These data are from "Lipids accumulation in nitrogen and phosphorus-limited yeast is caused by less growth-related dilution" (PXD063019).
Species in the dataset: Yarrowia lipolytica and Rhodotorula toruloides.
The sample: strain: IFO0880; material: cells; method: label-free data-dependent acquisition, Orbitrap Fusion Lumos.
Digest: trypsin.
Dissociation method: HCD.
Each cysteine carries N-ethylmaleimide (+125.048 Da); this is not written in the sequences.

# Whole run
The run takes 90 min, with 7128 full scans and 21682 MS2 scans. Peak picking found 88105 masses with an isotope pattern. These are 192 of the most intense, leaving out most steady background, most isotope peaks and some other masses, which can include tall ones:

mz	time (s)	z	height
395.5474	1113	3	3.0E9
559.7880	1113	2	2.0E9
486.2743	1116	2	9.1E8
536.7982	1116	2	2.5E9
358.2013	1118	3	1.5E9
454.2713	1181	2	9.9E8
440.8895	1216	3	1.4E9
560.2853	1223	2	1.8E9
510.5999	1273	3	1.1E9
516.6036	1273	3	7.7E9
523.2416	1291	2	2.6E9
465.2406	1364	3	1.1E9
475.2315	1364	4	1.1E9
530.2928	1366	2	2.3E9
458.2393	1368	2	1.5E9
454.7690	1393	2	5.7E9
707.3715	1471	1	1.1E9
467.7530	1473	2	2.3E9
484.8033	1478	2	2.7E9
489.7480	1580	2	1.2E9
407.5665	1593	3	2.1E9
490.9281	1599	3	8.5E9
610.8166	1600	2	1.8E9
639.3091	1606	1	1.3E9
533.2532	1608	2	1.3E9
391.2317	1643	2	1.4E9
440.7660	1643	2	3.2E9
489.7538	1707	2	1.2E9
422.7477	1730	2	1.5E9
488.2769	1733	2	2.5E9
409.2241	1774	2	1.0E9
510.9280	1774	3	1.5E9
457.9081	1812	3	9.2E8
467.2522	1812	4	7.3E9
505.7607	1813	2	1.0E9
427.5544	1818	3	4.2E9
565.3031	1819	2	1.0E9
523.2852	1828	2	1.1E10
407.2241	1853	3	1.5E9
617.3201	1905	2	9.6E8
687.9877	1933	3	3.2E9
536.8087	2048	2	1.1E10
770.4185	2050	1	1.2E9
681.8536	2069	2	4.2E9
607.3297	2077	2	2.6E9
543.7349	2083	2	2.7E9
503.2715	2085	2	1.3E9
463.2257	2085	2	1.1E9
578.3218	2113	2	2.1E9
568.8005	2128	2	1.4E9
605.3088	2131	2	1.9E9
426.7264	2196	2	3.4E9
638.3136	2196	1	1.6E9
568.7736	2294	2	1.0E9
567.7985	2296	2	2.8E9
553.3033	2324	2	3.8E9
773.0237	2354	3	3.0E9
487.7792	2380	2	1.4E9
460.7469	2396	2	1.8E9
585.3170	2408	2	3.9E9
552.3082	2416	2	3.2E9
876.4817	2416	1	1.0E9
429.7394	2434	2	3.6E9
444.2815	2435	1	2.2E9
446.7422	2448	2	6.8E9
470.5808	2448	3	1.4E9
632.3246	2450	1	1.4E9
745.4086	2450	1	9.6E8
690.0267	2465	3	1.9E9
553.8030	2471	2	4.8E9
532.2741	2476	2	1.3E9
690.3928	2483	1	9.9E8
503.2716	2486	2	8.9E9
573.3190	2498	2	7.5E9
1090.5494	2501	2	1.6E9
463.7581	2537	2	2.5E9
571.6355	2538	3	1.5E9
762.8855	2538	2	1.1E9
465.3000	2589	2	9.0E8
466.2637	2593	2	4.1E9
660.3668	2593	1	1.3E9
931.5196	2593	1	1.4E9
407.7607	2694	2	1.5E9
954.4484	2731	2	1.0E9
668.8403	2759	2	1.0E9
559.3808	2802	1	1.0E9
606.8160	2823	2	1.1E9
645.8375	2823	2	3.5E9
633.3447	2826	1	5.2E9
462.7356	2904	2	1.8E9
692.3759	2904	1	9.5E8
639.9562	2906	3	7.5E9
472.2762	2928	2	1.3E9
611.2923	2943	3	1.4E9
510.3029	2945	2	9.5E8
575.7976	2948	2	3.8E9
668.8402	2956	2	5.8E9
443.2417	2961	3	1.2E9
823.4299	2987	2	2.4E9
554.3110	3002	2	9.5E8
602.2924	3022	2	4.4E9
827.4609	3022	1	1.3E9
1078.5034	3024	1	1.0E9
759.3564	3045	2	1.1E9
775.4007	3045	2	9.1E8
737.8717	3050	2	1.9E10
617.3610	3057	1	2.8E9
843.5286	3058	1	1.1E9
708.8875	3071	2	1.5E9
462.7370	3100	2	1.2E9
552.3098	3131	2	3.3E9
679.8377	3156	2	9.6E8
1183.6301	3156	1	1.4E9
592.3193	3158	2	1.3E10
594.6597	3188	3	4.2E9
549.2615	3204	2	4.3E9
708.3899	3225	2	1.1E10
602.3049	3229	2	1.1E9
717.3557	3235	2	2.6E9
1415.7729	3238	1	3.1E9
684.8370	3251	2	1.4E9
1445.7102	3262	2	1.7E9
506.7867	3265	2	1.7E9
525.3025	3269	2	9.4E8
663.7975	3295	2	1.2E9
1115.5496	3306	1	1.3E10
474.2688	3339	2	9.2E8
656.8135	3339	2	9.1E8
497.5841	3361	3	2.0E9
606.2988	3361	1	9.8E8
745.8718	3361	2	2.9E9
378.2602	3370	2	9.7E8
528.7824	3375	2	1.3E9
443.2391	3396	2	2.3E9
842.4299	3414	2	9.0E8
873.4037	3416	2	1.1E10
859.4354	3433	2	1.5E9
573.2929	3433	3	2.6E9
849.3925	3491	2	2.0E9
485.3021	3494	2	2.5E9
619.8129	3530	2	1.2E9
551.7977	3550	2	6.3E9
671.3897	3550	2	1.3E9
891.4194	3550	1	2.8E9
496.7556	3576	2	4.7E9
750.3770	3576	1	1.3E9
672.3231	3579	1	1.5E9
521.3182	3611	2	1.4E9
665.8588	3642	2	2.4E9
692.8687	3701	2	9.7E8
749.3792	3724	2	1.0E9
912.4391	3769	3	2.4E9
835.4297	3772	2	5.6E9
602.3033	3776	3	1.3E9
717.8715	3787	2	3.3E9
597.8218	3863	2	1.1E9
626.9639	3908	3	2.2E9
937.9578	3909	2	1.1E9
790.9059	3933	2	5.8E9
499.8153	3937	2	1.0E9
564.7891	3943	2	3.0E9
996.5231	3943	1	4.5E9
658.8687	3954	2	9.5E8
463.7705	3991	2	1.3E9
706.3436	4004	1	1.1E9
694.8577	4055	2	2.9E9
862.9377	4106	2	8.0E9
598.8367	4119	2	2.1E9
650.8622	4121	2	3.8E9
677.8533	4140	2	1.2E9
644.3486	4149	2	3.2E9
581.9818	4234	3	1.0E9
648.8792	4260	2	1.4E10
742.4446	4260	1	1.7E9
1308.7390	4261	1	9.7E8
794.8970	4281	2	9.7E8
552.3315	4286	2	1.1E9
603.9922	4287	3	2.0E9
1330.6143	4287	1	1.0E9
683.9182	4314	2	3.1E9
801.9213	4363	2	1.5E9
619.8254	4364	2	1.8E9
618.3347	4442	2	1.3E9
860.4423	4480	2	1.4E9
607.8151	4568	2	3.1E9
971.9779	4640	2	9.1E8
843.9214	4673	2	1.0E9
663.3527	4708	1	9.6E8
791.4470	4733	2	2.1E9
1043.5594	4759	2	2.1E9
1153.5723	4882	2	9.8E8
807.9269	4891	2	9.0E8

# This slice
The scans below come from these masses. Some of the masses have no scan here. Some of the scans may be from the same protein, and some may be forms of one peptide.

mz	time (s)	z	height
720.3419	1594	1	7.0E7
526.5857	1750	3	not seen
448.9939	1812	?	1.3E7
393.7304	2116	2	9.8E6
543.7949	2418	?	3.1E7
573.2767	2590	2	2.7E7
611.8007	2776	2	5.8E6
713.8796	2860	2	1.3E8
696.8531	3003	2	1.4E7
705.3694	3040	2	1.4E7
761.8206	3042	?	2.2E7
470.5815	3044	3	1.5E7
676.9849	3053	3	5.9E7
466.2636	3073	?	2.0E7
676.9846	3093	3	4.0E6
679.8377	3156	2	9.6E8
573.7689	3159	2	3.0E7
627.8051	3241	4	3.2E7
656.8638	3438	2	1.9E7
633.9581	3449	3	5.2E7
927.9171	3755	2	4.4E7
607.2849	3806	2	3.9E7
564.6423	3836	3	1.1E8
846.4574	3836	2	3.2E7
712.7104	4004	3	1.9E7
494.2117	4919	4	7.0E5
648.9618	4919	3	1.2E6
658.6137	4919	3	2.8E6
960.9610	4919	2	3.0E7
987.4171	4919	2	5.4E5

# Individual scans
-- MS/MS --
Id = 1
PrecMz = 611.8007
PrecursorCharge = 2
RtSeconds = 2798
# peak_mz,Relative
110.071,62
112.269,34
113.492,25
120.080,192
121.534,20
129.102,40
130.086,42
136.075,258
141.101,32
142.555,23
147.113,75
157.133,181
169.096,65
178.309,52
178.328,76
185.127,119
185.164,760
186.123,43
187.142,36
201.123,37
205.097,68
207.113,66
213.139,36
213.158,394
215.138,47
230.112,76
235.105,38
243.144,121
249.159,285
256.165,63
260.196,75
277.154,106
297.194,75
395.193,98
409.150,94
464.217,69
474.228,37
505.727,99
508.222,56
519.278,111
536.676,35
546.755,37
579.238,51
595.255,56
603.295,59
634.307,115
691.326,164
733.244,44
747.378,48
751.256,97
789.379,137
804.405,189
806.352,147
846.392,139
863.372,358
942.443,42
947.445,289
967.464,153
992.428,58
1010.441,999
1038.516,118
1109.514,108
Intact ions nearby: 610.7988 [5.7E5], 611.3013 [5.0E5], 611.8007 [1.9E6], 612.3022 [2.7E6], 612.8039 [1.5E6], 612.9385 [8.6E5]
Ranked matches:
#1 IVFGDGDGSDIK 99%
From: Nitrilase (FGENESH: predicted gene_5.23, A0A0K3CDF5)
Peak labels: 120.080 = immonium F, 129.102 = y1-H2O, 130.086 = y1-NH3, 147.113 = y1, 185.164 = a2, 205.097 = FG internal, 213.158 = b2, 260.196 = y2, 505.727 = y10(2+), 519.278 = y5, 634.307 = y6, 691.326 = y7, 806.352 = y8, 863.372 = y9, 992.428 = y10-H2O, 1010.441 = y10, 1109.514 = y11

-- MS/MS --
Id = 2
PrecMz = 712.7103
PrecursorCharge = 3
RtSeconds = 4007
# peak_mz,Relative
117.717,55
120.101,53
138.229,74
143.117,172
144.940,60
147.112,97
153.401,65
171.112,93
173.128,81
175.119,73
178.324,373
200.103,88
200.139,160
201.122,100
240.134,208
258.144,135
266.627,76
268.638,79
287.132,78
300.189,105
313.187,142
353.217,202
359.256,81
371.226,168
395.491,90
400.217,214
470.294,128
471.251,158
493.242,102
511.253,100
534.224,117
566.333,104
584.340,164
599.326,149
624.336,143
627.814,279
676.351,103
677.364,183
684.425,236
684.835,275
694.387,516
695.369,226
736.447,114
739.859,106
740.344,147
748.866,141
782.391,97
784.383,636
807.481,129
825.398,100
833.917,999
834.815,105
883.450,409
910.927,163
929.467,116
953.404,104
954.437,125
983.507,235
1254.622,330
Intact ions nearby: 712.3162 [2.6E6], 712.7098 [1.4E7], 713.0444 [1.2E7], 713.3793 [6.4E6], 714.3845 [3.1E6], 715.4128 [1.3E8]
Ranked matches:
#1 AVSLVVAQNPDLFHQDNIR 99%
From: Sister chromatid cohesion protein (FGENESH: predicted gene_14.261, A0A0K3CQW4)
Peak labels: 143.117 = a2, 171.112 = b2, 173.128 = SL-CO internal, 175.119 = y1, 200.103 = AQ internal, 201.122 = SL internal, 240.134 = b3-H2O, 258.144 = b3, 300.189 = VSL internal, 353.217 = b4-H2O, 371.226 = b4, 470.294 = b5, 627.814 = y10(2+), 684.835 = y11(2+), 739.859 = y12-H2O(2+), 740.344 = y12-NH3(2+), 748.866 = y12(2+), 782.391 = y6, 784.383 = y13(2+), 825.398 = y14-NH3(2+), 833.917 = y14(2+), 883.450 = y15(2+), 983.507 = y17(2+), 1254.622 = y10

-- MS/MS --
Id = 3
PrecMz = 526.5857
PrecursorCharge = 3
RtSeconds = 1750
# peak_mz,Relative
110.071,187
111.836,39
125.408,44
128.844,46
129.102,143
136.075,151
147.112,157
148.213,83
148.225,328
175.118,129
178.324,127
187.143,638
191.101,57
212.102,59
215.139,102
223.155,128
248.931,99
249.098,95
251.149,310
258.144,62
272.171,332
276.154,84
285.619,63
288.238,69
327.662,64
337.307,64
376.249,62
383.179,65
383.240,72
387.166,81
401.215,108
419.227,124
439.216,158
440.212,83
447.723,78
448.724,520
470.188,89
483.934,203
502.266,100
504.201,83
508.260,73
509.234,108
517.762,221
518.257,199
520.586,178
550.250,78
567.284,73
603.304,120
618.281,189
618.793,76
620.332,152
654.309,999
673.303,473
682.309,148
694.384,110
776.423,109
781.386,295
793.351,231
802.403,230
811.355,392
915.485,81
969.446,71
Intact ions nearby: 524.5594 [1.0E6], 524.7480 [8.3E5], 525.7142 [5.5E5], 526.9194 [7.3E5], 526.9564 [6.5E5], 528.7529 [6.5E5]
Ranked matches:
#1 TLQHEDSISQYEK 99%
From: 3-isopropylmalate dehydratase (RHTO0S_05e03884g, A0A061B0H7)
Peak labels: 110.071 = immonium H, 129.102 = y1-H2O, 136.075 = immonium Y, 147.112 = y1, 187.143 = a2, 215.139 = b2, 258.144 = y2-H2O, 276.154 = y2, 327.662 = y5(2+), 439.216 = y3, 520.586 = parent-H2O(3+), 550.250 = y4-NH3, 567.284 = y4, 618.281 = y10(2+), 654.309 = y5, 673.303 = y11-H2O(2+), 682.309 = y11(2+), 793.351 = b7-H2O, 811.355 = b7, 969.446 = y8

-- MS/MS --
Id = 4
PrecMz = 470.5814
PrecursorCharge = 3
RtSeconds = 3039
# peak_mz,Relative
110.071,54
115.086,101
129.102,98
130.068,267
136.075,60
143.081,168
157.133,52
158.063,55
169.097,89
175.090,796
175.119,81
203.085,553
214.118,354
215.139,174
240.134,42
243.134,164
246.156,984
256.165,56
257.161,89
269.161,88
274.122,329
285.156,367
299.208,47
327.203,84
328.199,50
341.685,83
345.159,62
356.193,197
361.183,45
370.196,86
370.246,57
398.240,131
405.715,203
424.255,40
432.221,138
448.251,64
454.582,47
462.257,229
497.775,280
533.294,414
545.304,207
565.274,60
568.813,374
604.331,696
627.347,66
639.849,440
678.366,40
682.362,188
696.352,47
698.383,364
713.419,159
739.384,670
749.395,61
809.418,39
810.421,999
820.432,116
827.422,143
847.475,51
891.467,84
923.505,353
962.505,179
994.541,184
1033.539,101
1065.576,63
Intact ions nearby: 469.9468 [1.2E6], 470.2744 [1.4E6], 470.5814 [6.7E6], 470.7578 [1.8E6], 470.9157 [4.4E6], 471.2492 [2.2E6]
Ranked matches:
#1 MAAAAAIAGHLADAR 99%
From: 3-isopropylmalate dehydratase (RHTO0S_05e03884g, A0A061B0H7)
Peak labels: 110.071 = immonium H, 115.086 = AA-CO internal, 143.081 = AA internal, 175.090 = a2, 175.119 = y1, 203.085 = b2, 214.118 = AAA internal, 246.156 = y2, 256.165 = AAI internal, 274.122 = b3, 285.156 = AAAA internal, 327.203 = AAAI internal, 341.685 = y6(2+), 345.159 = b4, 361.183 = y3, 370.196 = y7(2+), 405.715 = y8(2+), 432.221 = y4, 462.257 = y9(2+), 497.775 = y10(2+), 533.294 = y11(2+), 545.304 = y5, 568.813 = y12(2+), 604.331 = y13(2+), 639.849 = y14(2+), 682.362 = y6, 739.384 = y7, 810.421 = y8, 923.505 = y9, 994.541 = y10, 1065.576 = y11

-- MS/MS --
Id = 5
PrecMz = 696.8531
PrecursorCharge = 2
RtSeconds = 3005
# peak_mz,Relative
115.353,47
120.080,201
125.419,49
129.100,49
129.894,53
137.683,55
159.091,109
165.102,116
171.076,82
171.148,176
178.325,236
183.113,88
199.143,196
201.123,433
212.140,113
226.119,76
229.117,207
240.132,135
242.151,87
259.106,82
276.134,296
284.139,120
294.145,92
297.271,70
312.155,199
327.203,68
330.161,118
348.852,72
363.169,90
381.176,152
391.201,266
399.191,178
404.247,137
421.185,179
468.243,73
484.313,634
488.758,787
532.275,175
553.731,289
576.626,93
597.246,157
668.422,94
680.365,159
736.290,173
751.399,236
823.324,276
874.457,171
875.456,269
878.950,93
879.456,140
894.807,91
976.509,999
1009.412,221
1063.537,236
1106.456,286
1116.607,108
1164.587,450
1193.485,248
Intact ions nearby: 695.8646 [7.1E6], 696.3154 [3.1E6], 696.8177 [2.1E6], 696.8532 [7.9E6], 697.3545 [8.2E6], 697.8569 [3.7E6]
Ranked matches:
#1 EVTSPQAFEGLSK 99%
From: 3-isopropylmalate dehydratase (RHTO0S_05e03884g, A0A061B0H7)
Peak labels: 120.080 = immonium F, 129.100 = y1-H2O, 201.123 = a2, 226.119 = PQ internal, 229.117 = b2, 312.155 = b3-H2O, 330.161 = b3, 399.191 = b4-H2O, 404.247 = y4, 488.758 = y9(2+), 532.275 = y10(2+), 680.365 = y6, 751.399 = y7, 879.456 = y8, 976.509 = y9, 1063.537 = y10, 1164.587 = y11

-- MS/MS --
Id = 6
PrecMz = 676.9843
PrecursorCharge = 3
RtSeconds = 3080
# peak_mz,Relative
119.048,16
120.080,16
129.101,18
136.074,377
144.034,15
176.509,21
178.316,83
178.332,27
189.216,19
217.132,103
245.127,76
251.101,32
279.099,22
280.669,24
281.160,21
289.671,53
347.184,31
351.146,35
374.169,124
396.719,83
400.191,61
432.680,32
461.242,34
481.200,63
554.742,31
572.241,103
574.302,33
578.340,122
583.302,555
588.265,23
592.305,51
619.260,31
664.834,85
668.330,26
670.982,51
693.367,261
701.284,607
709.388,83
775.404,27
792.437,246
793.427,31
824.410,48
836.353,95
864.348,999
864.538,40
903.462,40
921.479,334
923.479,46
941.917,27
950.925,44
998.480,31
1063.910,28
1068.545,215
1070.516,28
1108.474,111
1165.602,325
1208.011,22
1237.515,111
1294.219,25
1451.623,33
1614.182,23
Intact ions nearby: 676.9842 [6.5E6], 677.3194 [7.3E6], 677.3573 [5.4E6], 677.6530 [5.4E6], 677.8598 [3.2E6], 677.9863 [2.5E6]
Ranked matches:
#1 RQN[Deamidated]GDEYPFEVDQFRK 90%
#2 RQ[Deamidated]NGDEYPFEVDQFRK 5%
From: 3-isopropylmalate dehydratase (RHTO0S_05e03884g, A0A061B0H7)
Peak labels under the best match: 120.080 = immonium F, 129.101 = y1-H2O, 136.074 = immonium Y, 217.132 = y3-NH3(2+), 245.127 = PF internal, 281.160 = y4-NH3(2+), 289.671 = y4(2+), 347.184 = y5(2+), 351.146 = b6(2+), 374.169 = PFE internal, 396.719 = y6(2+), 400.191 = b3, 432.680 = b7(2+), 461.242 = y7(2+), 481.200 = b8(2+), 554.742 = b9(2+), 572.241 = b5, 574.302 = y9-H2O(2+), 578.340 = y4, 583.302 = y9(2+), 588.265 = PFEVD internal, 619.260 = b10(2+), 664.834 = y10(2+), 670.982 = parent-H2O(3+), 693.367 = y5, 701.284 = b6, 775.404 = y6-NH3, 792.437 = y6, 836.353 = a7, 864.348 = b7, 903.462 = y7-H2O, 921.479 = y7, 941.917 = b15(2+), 1068.545 = y8, 1108.474 = b9, 1165.602 = y9, 1237.515 = b10

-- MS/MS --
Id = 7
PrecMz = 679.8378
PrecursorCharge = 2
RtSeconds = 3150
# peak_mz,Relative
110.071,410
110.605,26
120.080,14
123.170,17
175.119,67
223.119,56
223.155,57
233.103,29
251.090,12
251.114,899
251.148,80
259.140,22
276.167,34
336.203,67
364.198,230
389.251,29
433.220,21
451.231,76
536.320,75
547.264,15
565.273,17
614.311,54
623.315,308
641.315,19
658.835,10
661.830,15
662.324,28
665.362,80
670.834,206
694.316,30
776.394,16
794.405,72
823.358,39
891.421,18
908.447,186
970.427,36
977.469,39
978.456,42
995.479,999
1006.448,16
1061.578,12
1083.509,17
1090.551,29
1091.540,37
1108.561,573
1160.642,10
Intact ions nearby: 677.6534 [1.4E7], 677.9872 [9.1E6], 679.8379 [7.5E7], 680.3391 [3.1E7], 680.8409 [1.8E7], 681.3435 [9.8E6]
Ranked matches:
#1 [Acetyl]-AHLSNEEFLTR 99%
From: Signal recognition particle subunit SRP14 (FGENESH: predicted gene_1.490, A0A0K3C4R3)
Peak labels: 110.071 = immonium H, 120.080 = immonium F, 175.119 = y1, 223.119 = a2, 223.155 = HL-CO internal, 233.103 = b2-H2O, 251.114 = b2, 251.148 = HL internal, 259.140 = y2-NH3, 276.167 = y2, 336.203 = a3, 364.198 = b3, 389.251 = y3, 433.220 = b4-H2O, 451.231 = b4, 536.320 = y4, 547.264 = b5-H2O, 565.273 = b5, 614.311 = y10-H2O(2+), 623.315 = y10(2+), 665.362 = y5, 670.834 = parent-H2O(2+), 694.316 = b6, 776.394 = y6-H2O, 794.405 = y6, 823.358 = b7, 891.421 = y7-NH3, 908.447 = y7, 970.427 = b8, 977.469 = y8-H2O, 978.456 = y8-NH3, 995.479 = y8, 1083.509 = b9, 1090.551 = y9-H2O, 1091.540 = y9-NH3, 1108.561 = y9

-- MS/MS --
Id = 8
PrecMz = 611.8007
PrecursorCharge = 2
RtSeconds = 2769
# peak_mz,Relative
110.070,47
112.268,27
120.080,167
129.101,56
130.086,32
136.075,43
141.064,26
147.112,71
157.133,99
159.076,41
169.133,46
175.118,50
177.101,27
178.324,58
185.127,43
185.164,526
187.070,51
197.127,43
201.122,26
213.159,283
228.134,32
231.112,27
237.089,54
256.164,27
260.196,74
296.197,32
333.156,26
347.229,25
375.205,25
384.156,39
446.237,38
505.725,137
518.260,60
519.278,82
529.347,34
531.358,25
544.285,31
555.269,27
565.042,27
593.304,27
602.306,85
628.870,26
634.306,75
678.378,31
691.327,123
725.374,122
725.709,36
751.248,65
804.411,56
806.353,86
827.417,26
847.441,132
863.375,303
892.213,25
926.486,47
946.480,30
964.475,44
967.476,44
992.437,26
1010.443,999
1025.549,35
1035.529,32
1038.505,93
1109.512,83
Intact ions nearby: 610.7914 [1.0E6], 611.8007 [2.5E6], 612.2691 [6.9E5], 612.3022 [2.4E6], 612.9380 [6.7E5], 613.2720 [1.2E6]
The same precursor as scan 1 and at about the same time. Recurring here: scan 1's y5, y6, y7, y8, y9, y10, y10(2+) and y11.
Ranked matches:
#1 IVFGDGDGSDIK 99%
From: Nitrilase (FGENESH: predicted gene_5.23, A0A0K3CDF5)
Peak labels: 120.080 = immonium F, 129.101 = y1-H2O, 130.086 = y1-NH3, 147.112 = y1, 185.164 = a2, 213.159 = b2, 260.196 = y2, 505.725 = y10(2+), 519.278 = y5, 634.306 = y6, 691.327 = y7, 806.353 = y8, 863.375 = y9, 992.437 = y10-H2O, 1010.443 = y10, 1109.512 = y11

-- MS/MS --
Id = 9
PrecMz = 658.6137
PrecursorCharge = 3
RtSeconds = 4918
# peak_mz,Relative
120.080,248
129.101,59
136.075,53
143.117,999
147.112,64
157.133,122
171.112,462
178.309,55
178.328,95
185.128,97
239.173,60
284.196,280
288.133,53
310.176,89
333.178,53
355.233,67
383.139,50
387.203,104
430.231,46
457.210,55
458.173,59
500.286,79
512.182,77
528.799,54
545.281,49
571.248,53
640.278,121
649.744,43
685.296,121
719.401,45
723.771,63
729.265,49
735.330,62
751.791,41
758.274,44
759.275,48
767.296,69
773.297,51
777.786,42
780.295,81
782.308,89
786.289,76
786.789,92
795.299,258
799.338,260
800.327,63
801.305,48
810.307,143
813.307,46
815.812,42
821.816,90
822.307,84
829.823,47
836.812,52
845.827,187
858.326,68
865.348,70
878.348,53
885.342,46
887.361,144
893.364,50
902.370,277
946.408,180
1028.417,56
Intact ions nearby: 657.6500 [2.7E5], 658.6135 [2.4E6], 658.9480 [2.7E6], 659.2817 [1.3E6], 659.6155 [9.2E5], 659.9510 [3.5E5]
Ranked matches:
#1 AVIASSFADIFNNNM[Oxidation]YK and an iron(III) ion in place of three protons (+52.911 Da), position not fixed by the fragments 90%
From: 3-isopropylmalate dehydratase (RHTO0S_05e03884g, A0A061B0H7)
Peak labels: 120.080 = immonium F, 129.101 = y1-H2O, 136.075 = immonium Y, 143.117 = a2, 147.112 = y1, 157.133 = IA-CO internal, 171.112 = b2, 185.128 = IA internal, 284.196 = b3, 310.176 = y2, 355.233 = b4, 457.210 = y3, 571.248 = y4, 649.744 = y10(2+), 685.296 = y5, 758.274 = y12-NH3(2+), 782.308 = y6-NH3, 799.338 = y6, 801.305 = y13-H2O(2+), 810.307 = y13(2+), 836.812 = y14-H2O(2+), 845.827 = y14(2+), 893.364 = y15-H2O(2+), 902.370 = y15(2+), 946.408 = y7, 1028.417 = b10

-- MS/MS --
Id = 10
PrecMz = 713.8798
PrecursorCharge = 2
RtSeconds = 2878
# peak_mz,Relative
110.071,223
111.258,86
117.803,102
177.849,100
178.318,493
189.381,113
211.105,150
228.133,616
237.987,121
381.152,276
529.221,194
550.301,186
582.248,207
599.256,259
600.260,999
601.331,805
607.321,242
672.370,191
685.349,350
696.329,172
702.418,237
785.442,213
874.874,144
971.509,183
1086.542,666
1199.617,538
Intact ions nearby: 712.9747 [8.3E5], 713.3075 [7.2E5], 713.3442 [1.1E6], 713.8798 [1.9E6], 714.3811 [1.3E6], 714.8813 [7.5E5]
Ranked matches:
#1 VQIDGELAPGVNSK 90%
From: 3-isopropylmalate dehydratase (RHTO0S_05e03884g, A0A061B0H7)
Peak labels: 211.105 = b2-NH3, 228.133 = b2, 601.331 = y6, 672.370 = y7, 785.442 = y8, 971.509 = y10, 1086.542 = y11, 1199.617 = y12

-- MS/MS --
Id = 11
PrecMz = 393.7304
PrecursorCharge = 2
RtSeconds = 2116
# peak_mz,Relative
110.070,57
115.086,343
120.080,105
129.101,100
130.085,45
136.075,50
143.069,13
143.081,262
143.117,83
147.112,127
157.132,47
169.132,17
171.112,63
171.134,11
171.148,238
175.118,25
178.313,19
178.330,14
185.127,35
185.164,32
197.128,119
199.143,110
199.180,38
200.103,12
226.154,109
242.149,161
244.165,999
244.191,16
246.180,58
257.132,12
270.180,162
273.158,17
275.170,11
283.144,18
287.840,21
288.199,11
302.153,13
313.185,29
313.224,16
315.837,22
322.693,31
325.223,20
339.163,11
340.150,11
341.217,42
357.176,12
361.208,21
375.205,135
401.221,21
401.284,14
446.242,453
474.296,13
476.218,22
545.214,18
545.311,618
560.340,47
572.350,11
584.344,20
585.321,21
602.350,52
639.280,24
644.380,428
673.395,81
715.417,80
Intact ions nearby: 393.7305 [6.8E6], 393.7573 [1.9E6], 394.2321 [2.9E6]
Ranked matches:
#1 AAVVAMPK 99%
From: Sister chromatid cohesion protein (FGENESH: predicted gene_14.261, A0A0K3CQW4)
Peak labels: 115.086 = a2, 129.101 = y1-H2O, 130.085 = y1-NH3, 143.081 = b2, 143.117 = AV-CO internal, 147.112 = y1, 171.112 = AV internal, 171.148 = VV-CO internal, 199.143 = VV internal, 226.154 = y2-H2O, 242.149 = b3, 244.165 = y2, 270.180 = AVV internal, 273.158 = y5(2+), 302.153 = VAM internal, 313.224 = a4, 322.693 = y6(2+), 341.217 = b4, 375.205 = y3, 401.221 = VVAM internal, 446.242 = y4, 545.311 = y5, 644.380 = y6, 715.417 = y7

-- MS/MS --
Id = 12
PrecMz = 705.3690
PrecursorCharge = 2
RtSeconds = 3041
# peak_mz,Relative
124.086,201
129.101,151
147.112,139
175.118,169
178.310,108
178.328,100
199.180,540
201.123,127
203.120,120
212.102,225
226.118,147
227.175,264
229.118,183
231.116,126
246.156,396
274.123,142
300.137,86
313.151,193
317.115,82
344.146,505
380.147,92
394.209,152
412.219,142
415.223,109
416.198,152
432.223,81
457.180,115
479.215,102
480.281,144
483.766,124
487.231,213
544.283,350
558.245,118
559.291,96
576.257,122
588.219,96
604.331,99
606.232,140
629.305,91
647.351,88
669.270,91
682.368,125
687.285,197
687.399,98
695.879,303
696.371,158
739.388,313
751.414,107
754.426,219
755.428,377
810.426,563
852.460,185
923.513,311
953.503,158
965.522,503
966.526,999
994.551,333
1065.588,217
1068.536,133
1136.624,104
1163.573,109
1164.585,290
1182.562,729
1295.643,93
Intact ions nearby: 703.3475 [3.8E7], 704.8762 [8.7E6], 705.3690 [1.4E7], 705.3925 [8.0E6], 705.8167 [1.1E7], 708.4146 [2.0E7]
The same neutral mass as scan 4, in a different charge state and at about the same time. The peaks in common include that scan's y4, y6, y7, y8, y9, y10, y11 and y13(2+).
Ranked matches:
#1 MAAAAAIAGHLADAR 99%
From: 3-isopropylmalate dehydratase (RHTO0S_05e03884g, A0A061B0H7)
Peak labels: 175.118 = y1, 246.156 = y2, 274.123 = b3, 416.198 = b5, 432.223 = y4, 487.231 = b6, 604.331 = y13(2+), 682.368 = y6, 696.371 = parent-H2O(2+), 739.388 = y7, 810.426 = y8, 923.513 = y9, 994.551 = y10, 1065.588 = y11, 1136.624 = y12, 1164.585 = b13

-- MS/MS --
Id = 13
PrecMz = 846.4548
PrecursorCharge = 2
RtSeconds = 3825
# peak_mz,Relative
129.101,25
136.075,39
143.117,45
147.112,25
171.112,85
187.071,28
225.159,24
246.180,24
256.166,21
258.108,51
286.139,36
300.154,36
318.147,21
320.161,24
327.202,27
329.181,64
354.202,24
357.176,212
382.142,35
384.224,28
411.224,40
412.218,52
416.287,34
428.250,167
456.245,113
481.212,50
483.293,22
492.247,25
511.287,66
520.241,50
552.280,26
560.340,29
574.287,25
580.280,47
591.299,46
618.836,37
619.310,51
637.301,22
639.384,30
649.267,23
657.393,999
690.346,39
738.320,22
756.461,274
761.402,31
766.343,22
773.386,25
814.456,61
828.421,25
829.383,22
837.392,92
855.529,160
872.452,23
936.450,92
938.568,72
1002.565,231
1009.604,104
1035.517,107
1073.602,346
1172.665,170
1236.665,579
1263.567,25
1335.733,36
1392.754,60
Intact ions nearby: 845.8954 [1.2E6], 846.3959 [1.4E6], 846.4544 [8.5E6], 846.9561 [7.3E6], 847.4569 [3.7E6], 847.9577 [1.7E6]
Ranked matches:
#1 VAEGVYAM[Oxidation]VVPGSGLVK 99%
From: 3-isopropylmalate dehydratase (RHTO0S_05e03884g, A0A061B0H7)
Peak labels: 129.101 = y1-H2O, 136.075 = immonium Y, 143.117 = a2, 147.112 = y1, 171.112 = b2, 187.071 = EG internal, 246.180 = y2, 258.108 = AEG internal, 286.139 = EGV internal, 300.154 = b3, 318.147 = AM[Oxidation]V internal, 320.161 = GVY internal, 329.181 = a4, 357.176 = b4, 382.142 = YAM[Oxidation] internal, 412.218 = PGSGL internal, 416.287 = y4, 428.250 = a5, 456.245 = b5, 481.212 = VYAM[Oxidation] internal, 511.287 = PGSGLV internal, 560.340 = y6, 618.836 = y12(2+), 619.310 = b6, 639.384 = y7-H2O, 657.393 = y7, 690.346 = b7, 756.461 = y8, 761.402 = y15(2+), 773.386 = b8-CH4SO, 814.456 = parent-CH4SO(2+), 855.529 = y9, 872.452 = b9-CH4SO, 936.450 = b9, 938.568 = y10-CH4SO, 1002.565 = y10, 1009.604 = y11-CH4SO, 1035.517 = b10, 1073.602 = y11, 1172.665 = y12-CH4SO, 1236.665 = y12, 1335.733 = y13, 1392.754 = y14

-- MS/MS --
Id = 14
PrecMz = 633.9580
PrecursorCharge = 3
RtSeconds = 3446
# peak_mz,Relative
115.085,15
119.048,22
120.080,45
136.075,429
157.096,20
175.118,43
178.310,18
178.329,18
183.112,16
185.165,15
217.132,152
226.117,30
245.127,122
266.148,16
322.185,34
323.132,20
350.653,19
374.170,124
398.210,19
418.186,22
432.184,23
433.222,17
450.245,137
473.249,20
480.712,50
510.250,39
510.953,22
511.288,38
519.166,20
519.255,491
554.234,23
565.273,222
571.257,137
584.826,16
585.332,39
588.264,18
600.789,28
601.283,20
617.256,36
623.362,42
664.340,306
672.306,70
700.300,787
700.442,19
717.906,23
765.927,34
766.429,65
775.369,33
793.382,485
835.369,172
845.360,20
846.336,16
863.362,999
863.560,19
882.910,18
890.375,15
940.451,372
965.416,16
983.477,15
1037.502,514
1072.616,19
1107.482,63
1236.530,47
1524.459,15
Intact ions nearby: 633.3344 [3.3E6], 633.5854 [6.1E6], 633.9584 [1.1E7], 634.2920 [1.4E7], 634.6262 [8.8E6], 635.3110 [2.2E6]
Ranked matches:
#1 RQNGDEYPFEVDQFR 99%
From: 3-isopropylmalate dehydratase (RHTO0S_05e03884g, A0A061B0H7)
Peak labels: 120.080 = immonium F, 136.075 = immonium Y, 175.118 = y1, 217.132 = PF-CO internal, 245.127 = PF internal, 322.185 = y2, 350.653 = b6(2+), 374.170 = PFE internal, 432.184 = b7(2+), 433.222 = y3-NH3, 450.245 = y3, 480.712 = b8(2+), 510.250 = y8-H2O(2+), 519.255 = y8(2+), 554.234 = b5-NH3, 565.273 = y4, 571.257 = b5, 588.264 = PFEVD internal, 600.789 = y9(2+), 664.340 = y5, 672.306 = a6, 700.300 = b6, 775.369 = y6-H2O, 793.382 = y6, 835.369 = a7, 845.360 = b7-H2O, 846.336 = b7-NH3, 863.362 = b7, 940.451 = y7, 1037.502 = y8, 1107.482 = b9, 1236.530 = b10

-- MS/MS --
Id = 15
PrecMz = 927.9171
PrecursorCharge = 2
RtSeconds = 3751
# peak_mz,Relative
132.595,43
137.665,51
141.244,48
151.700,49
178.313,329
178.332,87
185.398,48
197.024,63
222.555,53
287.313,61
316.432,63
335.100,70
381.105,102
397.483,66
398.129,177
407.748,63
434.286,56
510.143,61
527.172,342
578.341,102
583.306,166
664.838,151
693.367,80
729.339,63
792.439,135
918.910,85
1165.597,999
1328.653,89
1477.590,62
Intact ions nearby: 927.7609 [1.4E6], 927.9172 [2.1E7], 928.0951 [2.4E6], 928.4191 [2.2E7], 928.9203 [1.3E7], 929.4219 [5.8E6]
Compared with scan 6, this peptide measures about 174.11 Da lighter. The peaks in common include scan 6's y4, y5, y6, y9, y9(2+) and y10(2+). Moved by the same mass: scan 6's b5 to 398.129 (b4 here), b6 to 527.172 (b5 here).
Ranked matches:
#1 [Gln->pyro-Glu]-QNGDEYPFEVDQFRK 90%
From: 3-isopropylmalate dehydratase (RHTO0S_05e03884g, A0A061B0H7)
Peak labels: 381.105 = b4-NH3, 398.129 = b4, 510.143 = b5-NH3, 527.172 = b5, 578.341 = y4, 583.306 = y9(2+), 664.838 = y10(2+), 693.367 = y5, 792.439 = y6, 918.910 = parent-H2O(2+), 1165.597 = y9, 1328.653 = y10

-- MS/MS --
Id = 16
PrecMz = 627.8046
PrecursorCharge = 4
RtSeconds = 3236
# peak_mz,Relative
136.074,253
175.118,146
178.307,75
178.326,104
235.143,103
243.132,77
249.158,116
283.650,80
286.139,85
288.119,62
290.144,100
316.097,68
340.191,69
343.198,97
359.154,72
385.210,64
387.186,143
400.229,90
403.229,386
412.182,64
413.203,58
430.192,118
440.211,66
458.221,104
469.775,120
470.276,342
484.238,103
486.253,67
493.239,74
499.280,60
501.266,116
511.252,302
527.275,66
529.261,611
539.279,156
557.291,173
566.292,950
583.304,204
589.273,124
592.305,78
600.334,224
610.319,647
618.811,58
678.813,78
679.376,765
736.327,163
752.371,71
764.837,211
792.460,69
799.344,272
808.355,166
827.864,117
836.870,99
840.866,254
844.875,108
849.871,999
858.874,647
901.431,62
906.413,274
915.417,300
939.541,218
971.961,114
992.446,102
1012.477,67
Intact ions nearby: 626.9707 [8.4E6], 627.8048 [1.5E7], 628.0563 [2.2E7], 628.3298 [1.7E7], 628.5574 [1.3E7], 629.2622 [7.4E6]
Ranked matches:
#1 VYDNHVVREDEN[Deamidated]GSTILYIDR 90%
From: 3-isopropylmalate dehydratase (RHTO0S_05e03884g, A0A061B0H7)
Peak labels: 136.074 = immonium Y, 175.118 = y1, 235.143 = a2, 283.650 = y4(2+), 290.144 = y2, 340.191 = y5(2+), 403.229 = y3, 566.292 = y4, 678.813 = b11(2+), 679.376 = y5, 736.327 = b12(2+), 764.837 = b13(2+), 792.460 = y6, 799.344 = b14-H2O(2+), 808.355 = b14(2+), 849.871 = b15-H2O(2+), 858.874 = b15(2+), 906.413 = b16-H2O(2+), 915.417 = b16(2+), 971.961 = b17(2+)

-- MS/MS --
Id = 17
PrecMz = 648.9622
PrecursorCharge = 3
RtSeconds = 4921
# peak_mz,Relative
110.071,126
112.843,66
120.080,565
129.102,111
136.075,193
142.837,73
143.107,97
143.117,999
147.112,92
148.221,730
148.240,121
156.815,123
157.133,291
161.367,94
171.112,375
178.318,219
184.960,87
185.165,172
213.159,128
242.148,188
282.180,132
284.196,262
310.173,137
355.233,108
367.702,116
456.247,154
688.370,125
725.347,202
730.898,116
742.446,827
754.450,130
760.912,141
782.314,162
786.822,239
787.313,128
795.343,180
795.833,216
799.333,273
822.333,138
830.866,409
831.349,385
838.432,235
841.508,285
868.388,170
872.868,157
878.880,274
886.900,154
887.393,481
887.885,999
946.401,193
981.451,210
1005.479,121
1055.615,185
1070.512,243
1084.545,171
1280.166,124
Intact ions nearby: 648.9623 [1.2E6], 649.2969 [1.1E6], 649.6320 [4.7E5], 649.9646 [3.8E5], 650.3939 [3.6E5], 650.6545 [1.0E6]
Ranked matches:
#1 AVIASSFADIFNNNM[Oxidation]YK and an aluminium ion in place of three protons (+23.958 Da), position not fixed by the fragments 40%
From: 3-isopropylmalate dehydratase (RHTO0S_05e03884g, A0A061B0H7), if the peptide is right
Peak labels: 120.080 = immonium F, 129.102 = y1-H2O, 136.075 = immonium Y, 143.117 = a2, 147.112 = y1, 171.112 = b2, 185.165 = VI-CO internal, 213.159 = VI internal, 284.196 = b3, 310.173 = y2, 355.233 = b4, 782.314 = y6-NH3, 786.822 = y13-H2O(2+), 787.313 = y13-NH3(2+), 795.833 = y13(2+), 799.333 = y6, 822.333 = y14-H2O(2+), 831.349 = y14(2+), 868.388 = b9-H2O, 878.880 = y15-H2O(2+), 887.885 = y15(2+), 946.401 = y7, 981.451 = b10-H2O

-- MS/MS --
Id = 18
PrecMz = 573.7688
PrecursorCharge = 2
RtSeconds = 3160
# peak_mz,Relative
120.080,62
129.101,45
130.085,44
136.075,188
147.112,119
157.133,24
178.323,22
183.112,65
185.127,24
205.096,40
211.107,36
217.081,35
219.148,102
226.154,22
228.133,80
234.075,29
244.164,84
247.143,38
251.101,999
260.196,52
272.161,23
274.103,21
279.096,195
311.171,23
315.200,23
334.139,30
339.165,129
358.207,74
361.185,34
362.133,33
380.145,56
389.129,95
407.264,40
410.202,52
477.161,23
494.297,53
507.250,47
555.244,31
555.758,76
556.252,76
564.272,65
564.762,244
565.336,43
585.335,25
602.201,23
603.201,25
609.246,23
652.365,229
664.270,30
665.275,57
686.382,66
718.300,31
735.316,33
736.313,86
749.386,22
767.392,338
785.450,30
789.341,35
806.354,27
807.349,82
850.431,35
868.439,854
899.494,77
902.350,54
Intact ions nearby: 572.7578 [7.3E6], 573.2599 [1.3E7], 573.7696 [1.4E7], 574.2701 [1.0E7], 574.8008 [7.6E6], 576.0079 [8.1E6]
Ranked matches:
#1 N[Deamidated]YTDSASFIK 98%
From: 3-isopropylmalate dehydratase (RHTO0S_05e03884g, A0A061B0H7)
Peak labels: 120.080 = immonium F, 129.101 = y1-H2O, 130.085 = y1-NH3, 136.075 = immonium Y, 147.112 = y1, 217.081 = TD internal, 251.101 = a2, 260.196 = y2, 274.103 = DSA internal, 279.096 = b2, 362.133 = b3-H2O, 380.145 = b3, 407.264 = y3, 477.161 = b4-H2O, 494.297 = y4, 507.250 = y9-H2O(2+), 564.762 = parent-H2O(2+), 565.336 = y5, 652.365 = y6, 749.386 = y7-H2O, 767.392 = y7, 850.431 = y8-H2O, 868.439 = y8

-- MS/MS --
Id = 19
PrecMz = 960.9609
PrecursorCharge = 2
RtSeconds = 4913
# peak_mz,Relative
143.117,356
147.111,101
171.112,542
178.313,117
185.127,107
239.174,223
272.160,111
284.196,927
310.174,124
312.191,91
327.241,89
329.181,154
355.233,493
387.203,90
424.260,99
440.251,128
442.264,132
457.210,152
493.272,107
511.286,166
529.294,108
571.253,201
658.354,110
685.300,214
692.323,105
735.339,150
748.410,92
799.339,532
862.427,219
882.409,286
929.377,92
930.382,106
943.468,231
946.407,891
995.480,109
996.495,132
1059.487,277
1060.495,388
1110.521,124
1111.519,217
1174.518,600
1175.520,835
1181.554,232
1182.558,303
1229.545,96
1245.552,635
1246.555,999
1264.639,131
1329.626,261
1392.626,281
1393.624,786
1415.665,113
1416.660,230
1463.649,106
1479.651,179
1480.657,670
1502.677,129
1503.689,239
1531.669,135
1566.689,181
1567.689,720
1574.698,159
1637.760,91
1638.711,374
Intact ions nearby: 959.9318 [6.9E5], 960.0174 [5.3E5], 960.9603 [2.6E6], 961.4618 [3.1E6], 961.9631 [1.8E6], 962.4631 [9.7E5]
Compared with scan 9, the neutral mass is about 52.91 Da lighter. The peaks in common include that scan's b4, y1, y2, y3, y4, y5, y6 and y7.
Ranked matches:
#1 AVIASSFADIFNNNM[Oxidation]YK 99%
From: 3-isopropylmalate dehydratase (RHTO0S_05e03884g, A0A061B0H7)
Peak labels: 143.117 = a2, 147.111 = y1, 171.112 = b2, 185.127 = IA internal, 272.160 = IAS internal, 284.196 = b3, 310.174 = y2, 327.241 = a4, 355.233 = b4, 424.260 = b5-H2O, 442.264 = b5, 457.210 = y3, 511.286 = b6-H2O, 529.294 = b6, 571.253 = y4, 658.354 = b7-H2O, 685.300 = y5, 735.339 = y6-CH4SO, 799.339 = y6, 862.427 = b9, 882.409 = y7-CH4SO, 929.377 = y7-NH3, 930.382 = y7-NH3+i, 946.407 = y7, 1059.487 = y8, 1110.521 = y9-CH4SO, 1174.518 = y9, 1175.520 = y9+i, 1181.554 = y10-CH4SO, 1182.558 = y10-CH4SO+i, 1245.552 = y10, 1392.626 = y11, 1479.651 = y12, 1502.677 = y13-CH4SO, 1566.689 = y13

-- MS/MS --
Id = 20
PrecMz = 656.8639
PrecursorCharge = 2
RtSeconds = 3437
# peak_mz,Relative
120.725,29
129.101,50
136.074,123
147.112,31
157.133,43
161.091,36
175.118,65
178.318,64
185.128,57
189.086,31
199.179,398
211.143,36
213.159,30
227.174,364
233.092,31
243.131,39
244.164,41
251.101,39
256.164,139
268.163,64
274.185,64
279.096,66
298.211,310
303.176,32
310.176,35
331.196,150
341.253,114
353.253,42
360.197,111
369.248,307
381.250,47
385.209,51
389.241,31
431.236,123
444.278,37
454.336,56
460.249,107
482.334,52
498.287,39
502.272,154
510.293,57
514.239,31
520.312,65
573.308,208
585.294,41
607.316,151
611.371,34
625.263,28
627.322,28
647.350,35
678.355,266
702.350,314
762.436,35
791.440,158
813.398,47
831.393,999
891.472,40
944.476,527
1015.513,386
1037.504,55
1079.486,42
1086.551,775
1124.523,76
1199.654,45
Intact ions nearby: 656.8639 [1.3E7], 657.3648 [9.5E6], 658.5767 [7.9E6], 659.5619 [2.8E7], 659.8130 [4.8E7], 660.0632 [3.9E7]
Ranked matches:
#1 ILAAIEEAAAGGAR 99%
From: Nitrilase (FGENESH: predicted gene_5.23, A0A0K3CDF5)
Peak labels: 157.133 = LA-CO internal, 175.118 = y1, 185.128 = LA internal, 199.179 = a2, 227.174 = b2, 243.131 = IE internal, 256.164 = LAA internal, 298.211 = b3, 303.176 = y3, 341.253 = a4, 360.197 = y4, 369.248 = b4, 385.209 = AAIE internal, 431.236 = y5, 454.336 = a5, 482.334 = b5, 502.272 = y6, 573.308 = y7, 611.371 = b6, 702.350 = y8, 831.393 = y9, 944.476 = y10, 1015.513 = y11, 1086.551 = y12

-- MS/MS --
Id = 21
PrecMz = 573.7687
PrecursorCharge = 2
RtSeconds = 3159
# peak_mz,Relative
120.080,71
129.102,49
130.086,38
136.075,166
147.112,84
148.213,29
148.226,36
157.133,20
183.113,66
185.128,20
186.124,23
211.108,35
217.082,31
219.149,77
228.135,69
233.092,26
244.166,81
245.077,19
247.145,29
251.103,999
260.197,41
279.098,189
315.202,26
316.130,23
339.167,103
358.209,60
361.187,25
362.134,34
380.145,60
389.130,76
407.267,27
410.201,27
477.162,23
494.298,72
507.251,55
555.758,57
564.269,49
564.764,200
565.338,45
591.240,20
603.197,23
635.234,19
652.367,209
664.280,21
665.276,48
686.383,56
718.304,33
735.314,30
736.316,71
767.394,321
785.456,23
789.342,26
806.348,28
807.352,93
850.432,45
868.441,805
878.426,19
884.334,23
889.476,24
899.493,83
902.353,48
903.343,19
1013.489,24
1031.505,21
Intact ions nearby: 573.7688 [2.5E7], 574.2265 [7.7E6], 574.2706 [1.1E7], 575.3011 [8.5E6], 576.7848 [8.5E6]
Same precursor as scan 18 and at about the same time. Recurring here: scan 18's y1, y2, y3, y4, y5, y6, y7 and y8.
Ranked matches:
#1 N[Deamidated]YTDSASFIK 99%
From: 3-isopropylmalate dehydratase (RHTO0S_05e03884g, A0A061B0H7)
Peak labels: 120.080 = immonium F, 129.102 = y1-H2O, 130.086 = y1-NH3, 136.075 = immonium Y, 147.112 = y1, 217.082 = TD internal, 251.103 = a2, 260.197 = y2, 279.098 = b2, 362.134 = b3-H2O, 380.145 = b3, 407.267 = y3, 477.162 = b4-H2O, 494.298 = y4, 507.251 = y9-H2O(2+), 564.764 = parent-H2O(2+), 565.338 = y5, 635.234 = b6-H2O, 652.367 = y6, 767.394 = y7, 850.432 = y8-H2O, 868.441 = y8, 1013.489 = y9-H2O, 1031.505 = y9

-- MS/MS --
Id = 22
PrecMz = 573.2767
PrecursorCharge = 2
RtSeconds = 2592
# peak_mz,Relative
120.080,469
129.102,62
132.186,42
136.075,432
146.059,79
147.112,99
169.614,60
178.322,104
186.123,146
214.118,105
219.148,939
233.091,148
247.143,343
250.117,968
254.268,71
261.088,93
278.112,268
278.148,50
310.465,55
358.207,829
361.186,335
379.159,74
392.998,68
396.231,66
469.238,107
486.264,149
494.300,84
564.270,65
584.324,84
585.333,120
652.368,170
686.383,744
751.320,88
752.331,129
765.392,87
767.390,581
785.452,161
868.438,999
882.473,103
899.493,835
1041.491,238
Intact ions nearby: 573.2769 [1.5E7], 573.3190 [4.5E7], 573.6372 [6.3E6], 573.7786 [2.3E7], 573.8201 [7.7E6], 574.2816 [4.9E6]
Compared with scan 21, this peptide measures about 0.98 Da lighter. Recurring here: scan 21's y1, y4, y6, y7 and y8. Moved by the same mass: that scan's b2 to 278.112, b3 to 379.159.
Ranked matches:
#1 NYTDSASFIK 99%
From: 3-isopropylmalate dehydratase (RHTO0S_05e03884g, A0A061B0H7)
Peak labels: 120.080 = immonium F, 129.102 = y1-H2O, 136.075 = immonium Y, 147.112 = y1, 250.117 = a2, 261.088 = b2-NH3, 278.112 = b2, 379.159 = b3, 494.300 = y4, 564.270 = parent-H2O(2+), 652.368 = y6, 767.390 = y7, 868.438 = y8
Apparently also in the isolation window: FVNVTVQPGGK (2+), giving 247.143 = b2, 358.207 = y4, 361.186 = b3, 486.264 = y5, 585.333 = y6, 686.383 = y7, 785.452 = y8, 899.493 = y9

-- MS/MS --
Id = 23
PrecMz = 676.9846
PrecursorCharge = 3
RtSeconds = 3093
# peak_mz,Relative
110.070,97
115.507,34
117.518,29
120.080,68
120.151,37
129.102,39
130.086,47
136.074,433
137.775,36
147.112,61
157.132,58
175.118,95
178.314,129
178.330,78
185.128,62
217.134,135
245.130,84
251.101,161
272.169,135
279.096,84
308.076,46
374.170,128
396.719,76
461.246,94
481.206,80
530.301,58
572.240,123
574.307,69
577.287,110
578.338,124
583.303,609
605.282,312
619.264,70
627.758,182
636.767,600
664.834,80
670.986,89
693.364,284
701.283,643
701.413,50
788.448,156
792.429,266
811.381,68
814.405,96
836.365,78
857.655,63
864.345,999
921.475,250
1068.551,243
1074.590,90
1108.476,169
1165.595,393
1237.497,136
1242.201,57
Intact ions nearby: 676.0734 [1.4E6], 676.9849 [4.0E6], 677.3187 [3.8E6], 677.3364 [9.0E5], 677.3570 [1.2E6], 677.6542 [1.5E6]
The same precursor as scan 6 and at about the same time. The peaks in common include scan 6's y6, y6(2+), y7, y7(2+), y8, y9, y9(2+) and y10(2+).
Ranked matches:
#1 RQN[Deamidated]GDEYPFEVDQFRK 90%
#2 RQ[Deamidated]NGDEYPFEVDQFRK 10%
From: 3-isopropylmalate dehydratase (RHTO0S_05e03884g, A0A061B0H7)
Peak labels under the best match: 120.080 = immonium F, 129.102 = y1-H2O, 130.086 = y1-NH3, 136.074 = immonium Y, 147.112 = y1, 217.134 = y3-NH3(2+), 245.130 = PF internal, 374.170 = PFE internal, 396.719 = y6(2+), 461.246 = y7(2+), 481.206 = b8(2+), 572.240 = b5, 578.338 = y4, 583.303 = y9(2+), 619.264 = b10(2+), 664.834 = y10(2+), 670.986 = parent-H2O(3+), 693.364 = y5, 701.283 = b6, 792.429 = y6, 864.345 = b7, 921.475 = y7, 1068.551 = y8, 1108.476 = b9, 1165.595 = y9, 1237.497 = b10

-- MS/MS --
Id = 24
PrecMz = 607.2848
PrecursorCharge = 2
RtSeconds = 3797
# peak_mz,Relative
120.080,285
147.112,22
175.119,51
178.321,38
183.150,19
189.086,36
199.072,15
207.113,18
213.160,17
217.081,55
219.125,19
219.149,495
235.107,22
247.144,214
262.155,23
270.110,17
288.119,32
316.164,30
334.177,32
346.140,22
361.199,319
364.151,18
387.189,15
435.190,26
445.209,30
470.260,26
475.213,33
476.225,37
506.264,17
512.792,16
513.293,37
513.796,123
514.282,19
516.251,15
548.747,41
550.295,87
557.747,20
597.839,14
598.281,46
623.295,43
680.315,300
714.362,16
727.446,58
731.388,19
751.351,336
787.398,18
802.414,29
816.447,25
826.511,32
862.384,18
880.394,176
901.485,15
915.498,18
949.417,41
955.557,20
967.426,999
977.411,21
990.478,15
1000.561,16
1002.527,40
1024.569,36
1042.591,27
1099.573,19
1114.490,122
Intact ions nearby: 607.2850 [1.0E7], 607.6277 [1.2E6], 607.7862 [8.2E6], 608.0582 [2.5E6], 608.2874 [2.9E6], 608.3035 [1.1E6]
Ranked matches:
#1 VFSEAGFDWR 99%
From: 3-isopropylmalate dehydratase (RHTO0S_05e03884g, A0A061B0H7)
Peak labels: 120.080 = immonium F, 175.119 = y1, 189.086 = SE-CO internal, 199.072 = SE-H2O internal, 207.113 = FS-CO internal, 217.081 = SE internal, 219.149 = a2, 235.107 = FS internal, 247.144 = b2, 270.110 = SEA-H2O internal, 288.119 = SEA internal, 316.164 = b3-H2O, 334.177 = b3, 346.140 = FSE-H2O internal, 361.199 = y2, 364.151 = FSE internal, 435.190 = FSEA internal, 445.209 = b4-H2O, 475.213 = y8-H2O(2+), 476.225 = y3, 548.747 = y9-H2O(2+), 557.747 = y9(2+), 598.281 = parent-H2O(2+), 623.295 = y4, 680.315 = y5, 751.351 = y6, 862.384 = y7-H2O, 880.394 = y7, 949.417 = y8-H2O, 967.426 = y8, 1114.490 = y9

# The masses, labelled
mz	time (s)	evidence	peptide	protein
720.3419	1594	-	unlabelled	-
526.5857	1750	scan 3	TLQHEDSISQYEK	3-isopropylmalate dehydratase (A0A061B0H7)
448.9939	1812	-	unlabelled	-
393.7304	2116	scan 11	AAVVAMPK	Sister chromatid cohesion protein (A0A0K3CQW4)
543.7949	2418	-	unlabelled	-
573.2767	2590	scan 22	NYTDSASFIK	3-isopropylmalate dehydratase (A0A061B0H7)
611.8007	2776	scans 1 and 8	IVFGDGDGSDIK	Nitrilase (A0A0K3CDF5)
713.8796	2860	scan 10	VQIDGELAPGVNSK	3-isopropylmalate dehydratase (A0A061B0H7)
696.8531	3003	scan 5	EVTSPQAFEGLSK	3-isopropylmalate dehydratase (A0A061B0H7)
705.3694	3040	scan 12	MAAAAAIAGHLADAR	3-isopropylmalate dehydratase (A0A061B0H7)
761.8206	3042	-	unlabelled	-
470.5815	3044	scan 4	MAAAAAIAGHLADAR	3-isopropylmalate dehydratase (A0A061B0H7)
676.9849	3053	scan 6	RQN[Deamidated]GDEYPFEVDQFRK (site uncertain)	3-isopropylmalate dehydratase (A0A061B0H7)
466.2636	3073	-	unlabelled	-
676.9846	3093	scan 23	RQN[Deamidated]GDEYPFEVDQFRK (site uncertain)	3-isopropylmalate dehydratase (A0A061B0H7)
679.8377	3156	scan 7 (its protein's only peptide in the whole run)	[Acetyl]-AHLSNEEFLTR	Signal recognition particle subunit SRP14 (A0A0K3C4R3) (rests on one peptide)
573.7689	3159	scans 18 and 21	N[Deamidated]YTDSASFIK	3-isopropylmalate dehydratase (A0A061B0H7)
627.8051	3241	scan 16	VYDNHVVREDEN[Deamidated]GSTILYIDR	3-isopropylmalate dehydratase (A0A061B0H7)
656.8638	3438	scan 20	ILAAIEEAAAGGAR	Nitrilase (A0A0K3CDF5)
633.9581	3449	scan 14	RQNGDEYPFEVDQFR	3-isopropylmalate dehydratase (A0A061B0H7)
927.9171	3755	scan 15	[Gln->pyro-Glu]-QNGDEYPFEVDQFRK	3-isopropylmalate dehydratase (A0A061B0H7)
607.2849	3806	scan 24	VFSEAGFDWR	3-isopropylmalate dehydratase (A0A061B0H7)
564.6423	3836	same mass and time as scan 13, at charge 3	VAEGVYAM[Oxidation]VVPGSGLVK	3-isopropylmalate dehydratase (A0A061B0H7)
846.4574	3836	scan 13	VAEGVYAM[Oxidation]VVPGSGLVK	3-isopropylmalate dehydratase (A0A061B0H7)
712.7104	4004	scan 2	AVSLVVAQNPDLFHQDNIR	Sister chromatid cohesion protein (A0A0K3CQW4)
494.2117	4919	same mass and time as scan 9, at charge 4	AVIASSFADIFNNNM[Oxidation]YK and an iron(III) ion in place of three protons (+52.911 Da), position not fixed by the fragments	3-isopropylmalate dehydratase (A0A061B0H7)
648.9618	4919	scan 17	AVIASSFADIFNNNM[Oxidation]YK with an aluminium ion in place of three protons (+23.958 Da) (unlocalised) (only a guess)	3-isopropylmalate dehydratase (A0A061B0H7), if the peptide is right
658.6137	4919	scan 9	AVIASSFADIFNNNM[Oxidation]YK + an iron(III) ion in place of three protons (+52.911 Da) (site open)	3-isopropylmalate dehydratase (A0A061B0H7)
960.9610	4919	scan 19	AVIASSFADIFNNNM[Oxidation]YK	3-isopropylmalate dehydratase (A0A061B0H7)
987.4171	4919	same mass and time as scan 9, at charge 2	AVIASSFADIFNNNM[Oxidation]YK plus an iron(III) ion in place of three protons (+52.911 Da), site not determined	3-isopropylmalate dehydratase (A0A061B0H7)

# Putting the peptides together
- Scans 1, 8 and 20: 2 peptides of Nitrilase (FGENESH: predicted gene_5.23, A0A0K3CDF5). These scans cover residues 29-42 and 139-150 of its 379 residues.
- Scans 2 and 11: 2 peptides of Sister chromatid cohesion protein (FGENESH: predicted gene_14.261, A0A0K3CQW4). These scans cover residues 1208-1226 and 1459-1466 of its 2042 residues.
- Scans 3, 4, 5, 6, 9, 10, 12, 13, 14, 15, 16, 18, 19, 21, 22, 23 and 24: 12 peptides of 3-isopropylmalate dehydratase (RHTO0S_05e03884g, A0A061B0H7). These scans cover residues 11-31, 36-48, 74-83, 176-189, 375-391, 402-411, 457-471, 627-643, 680-695 and 708-720 of its 751 residues. Scan 17 may belong here too.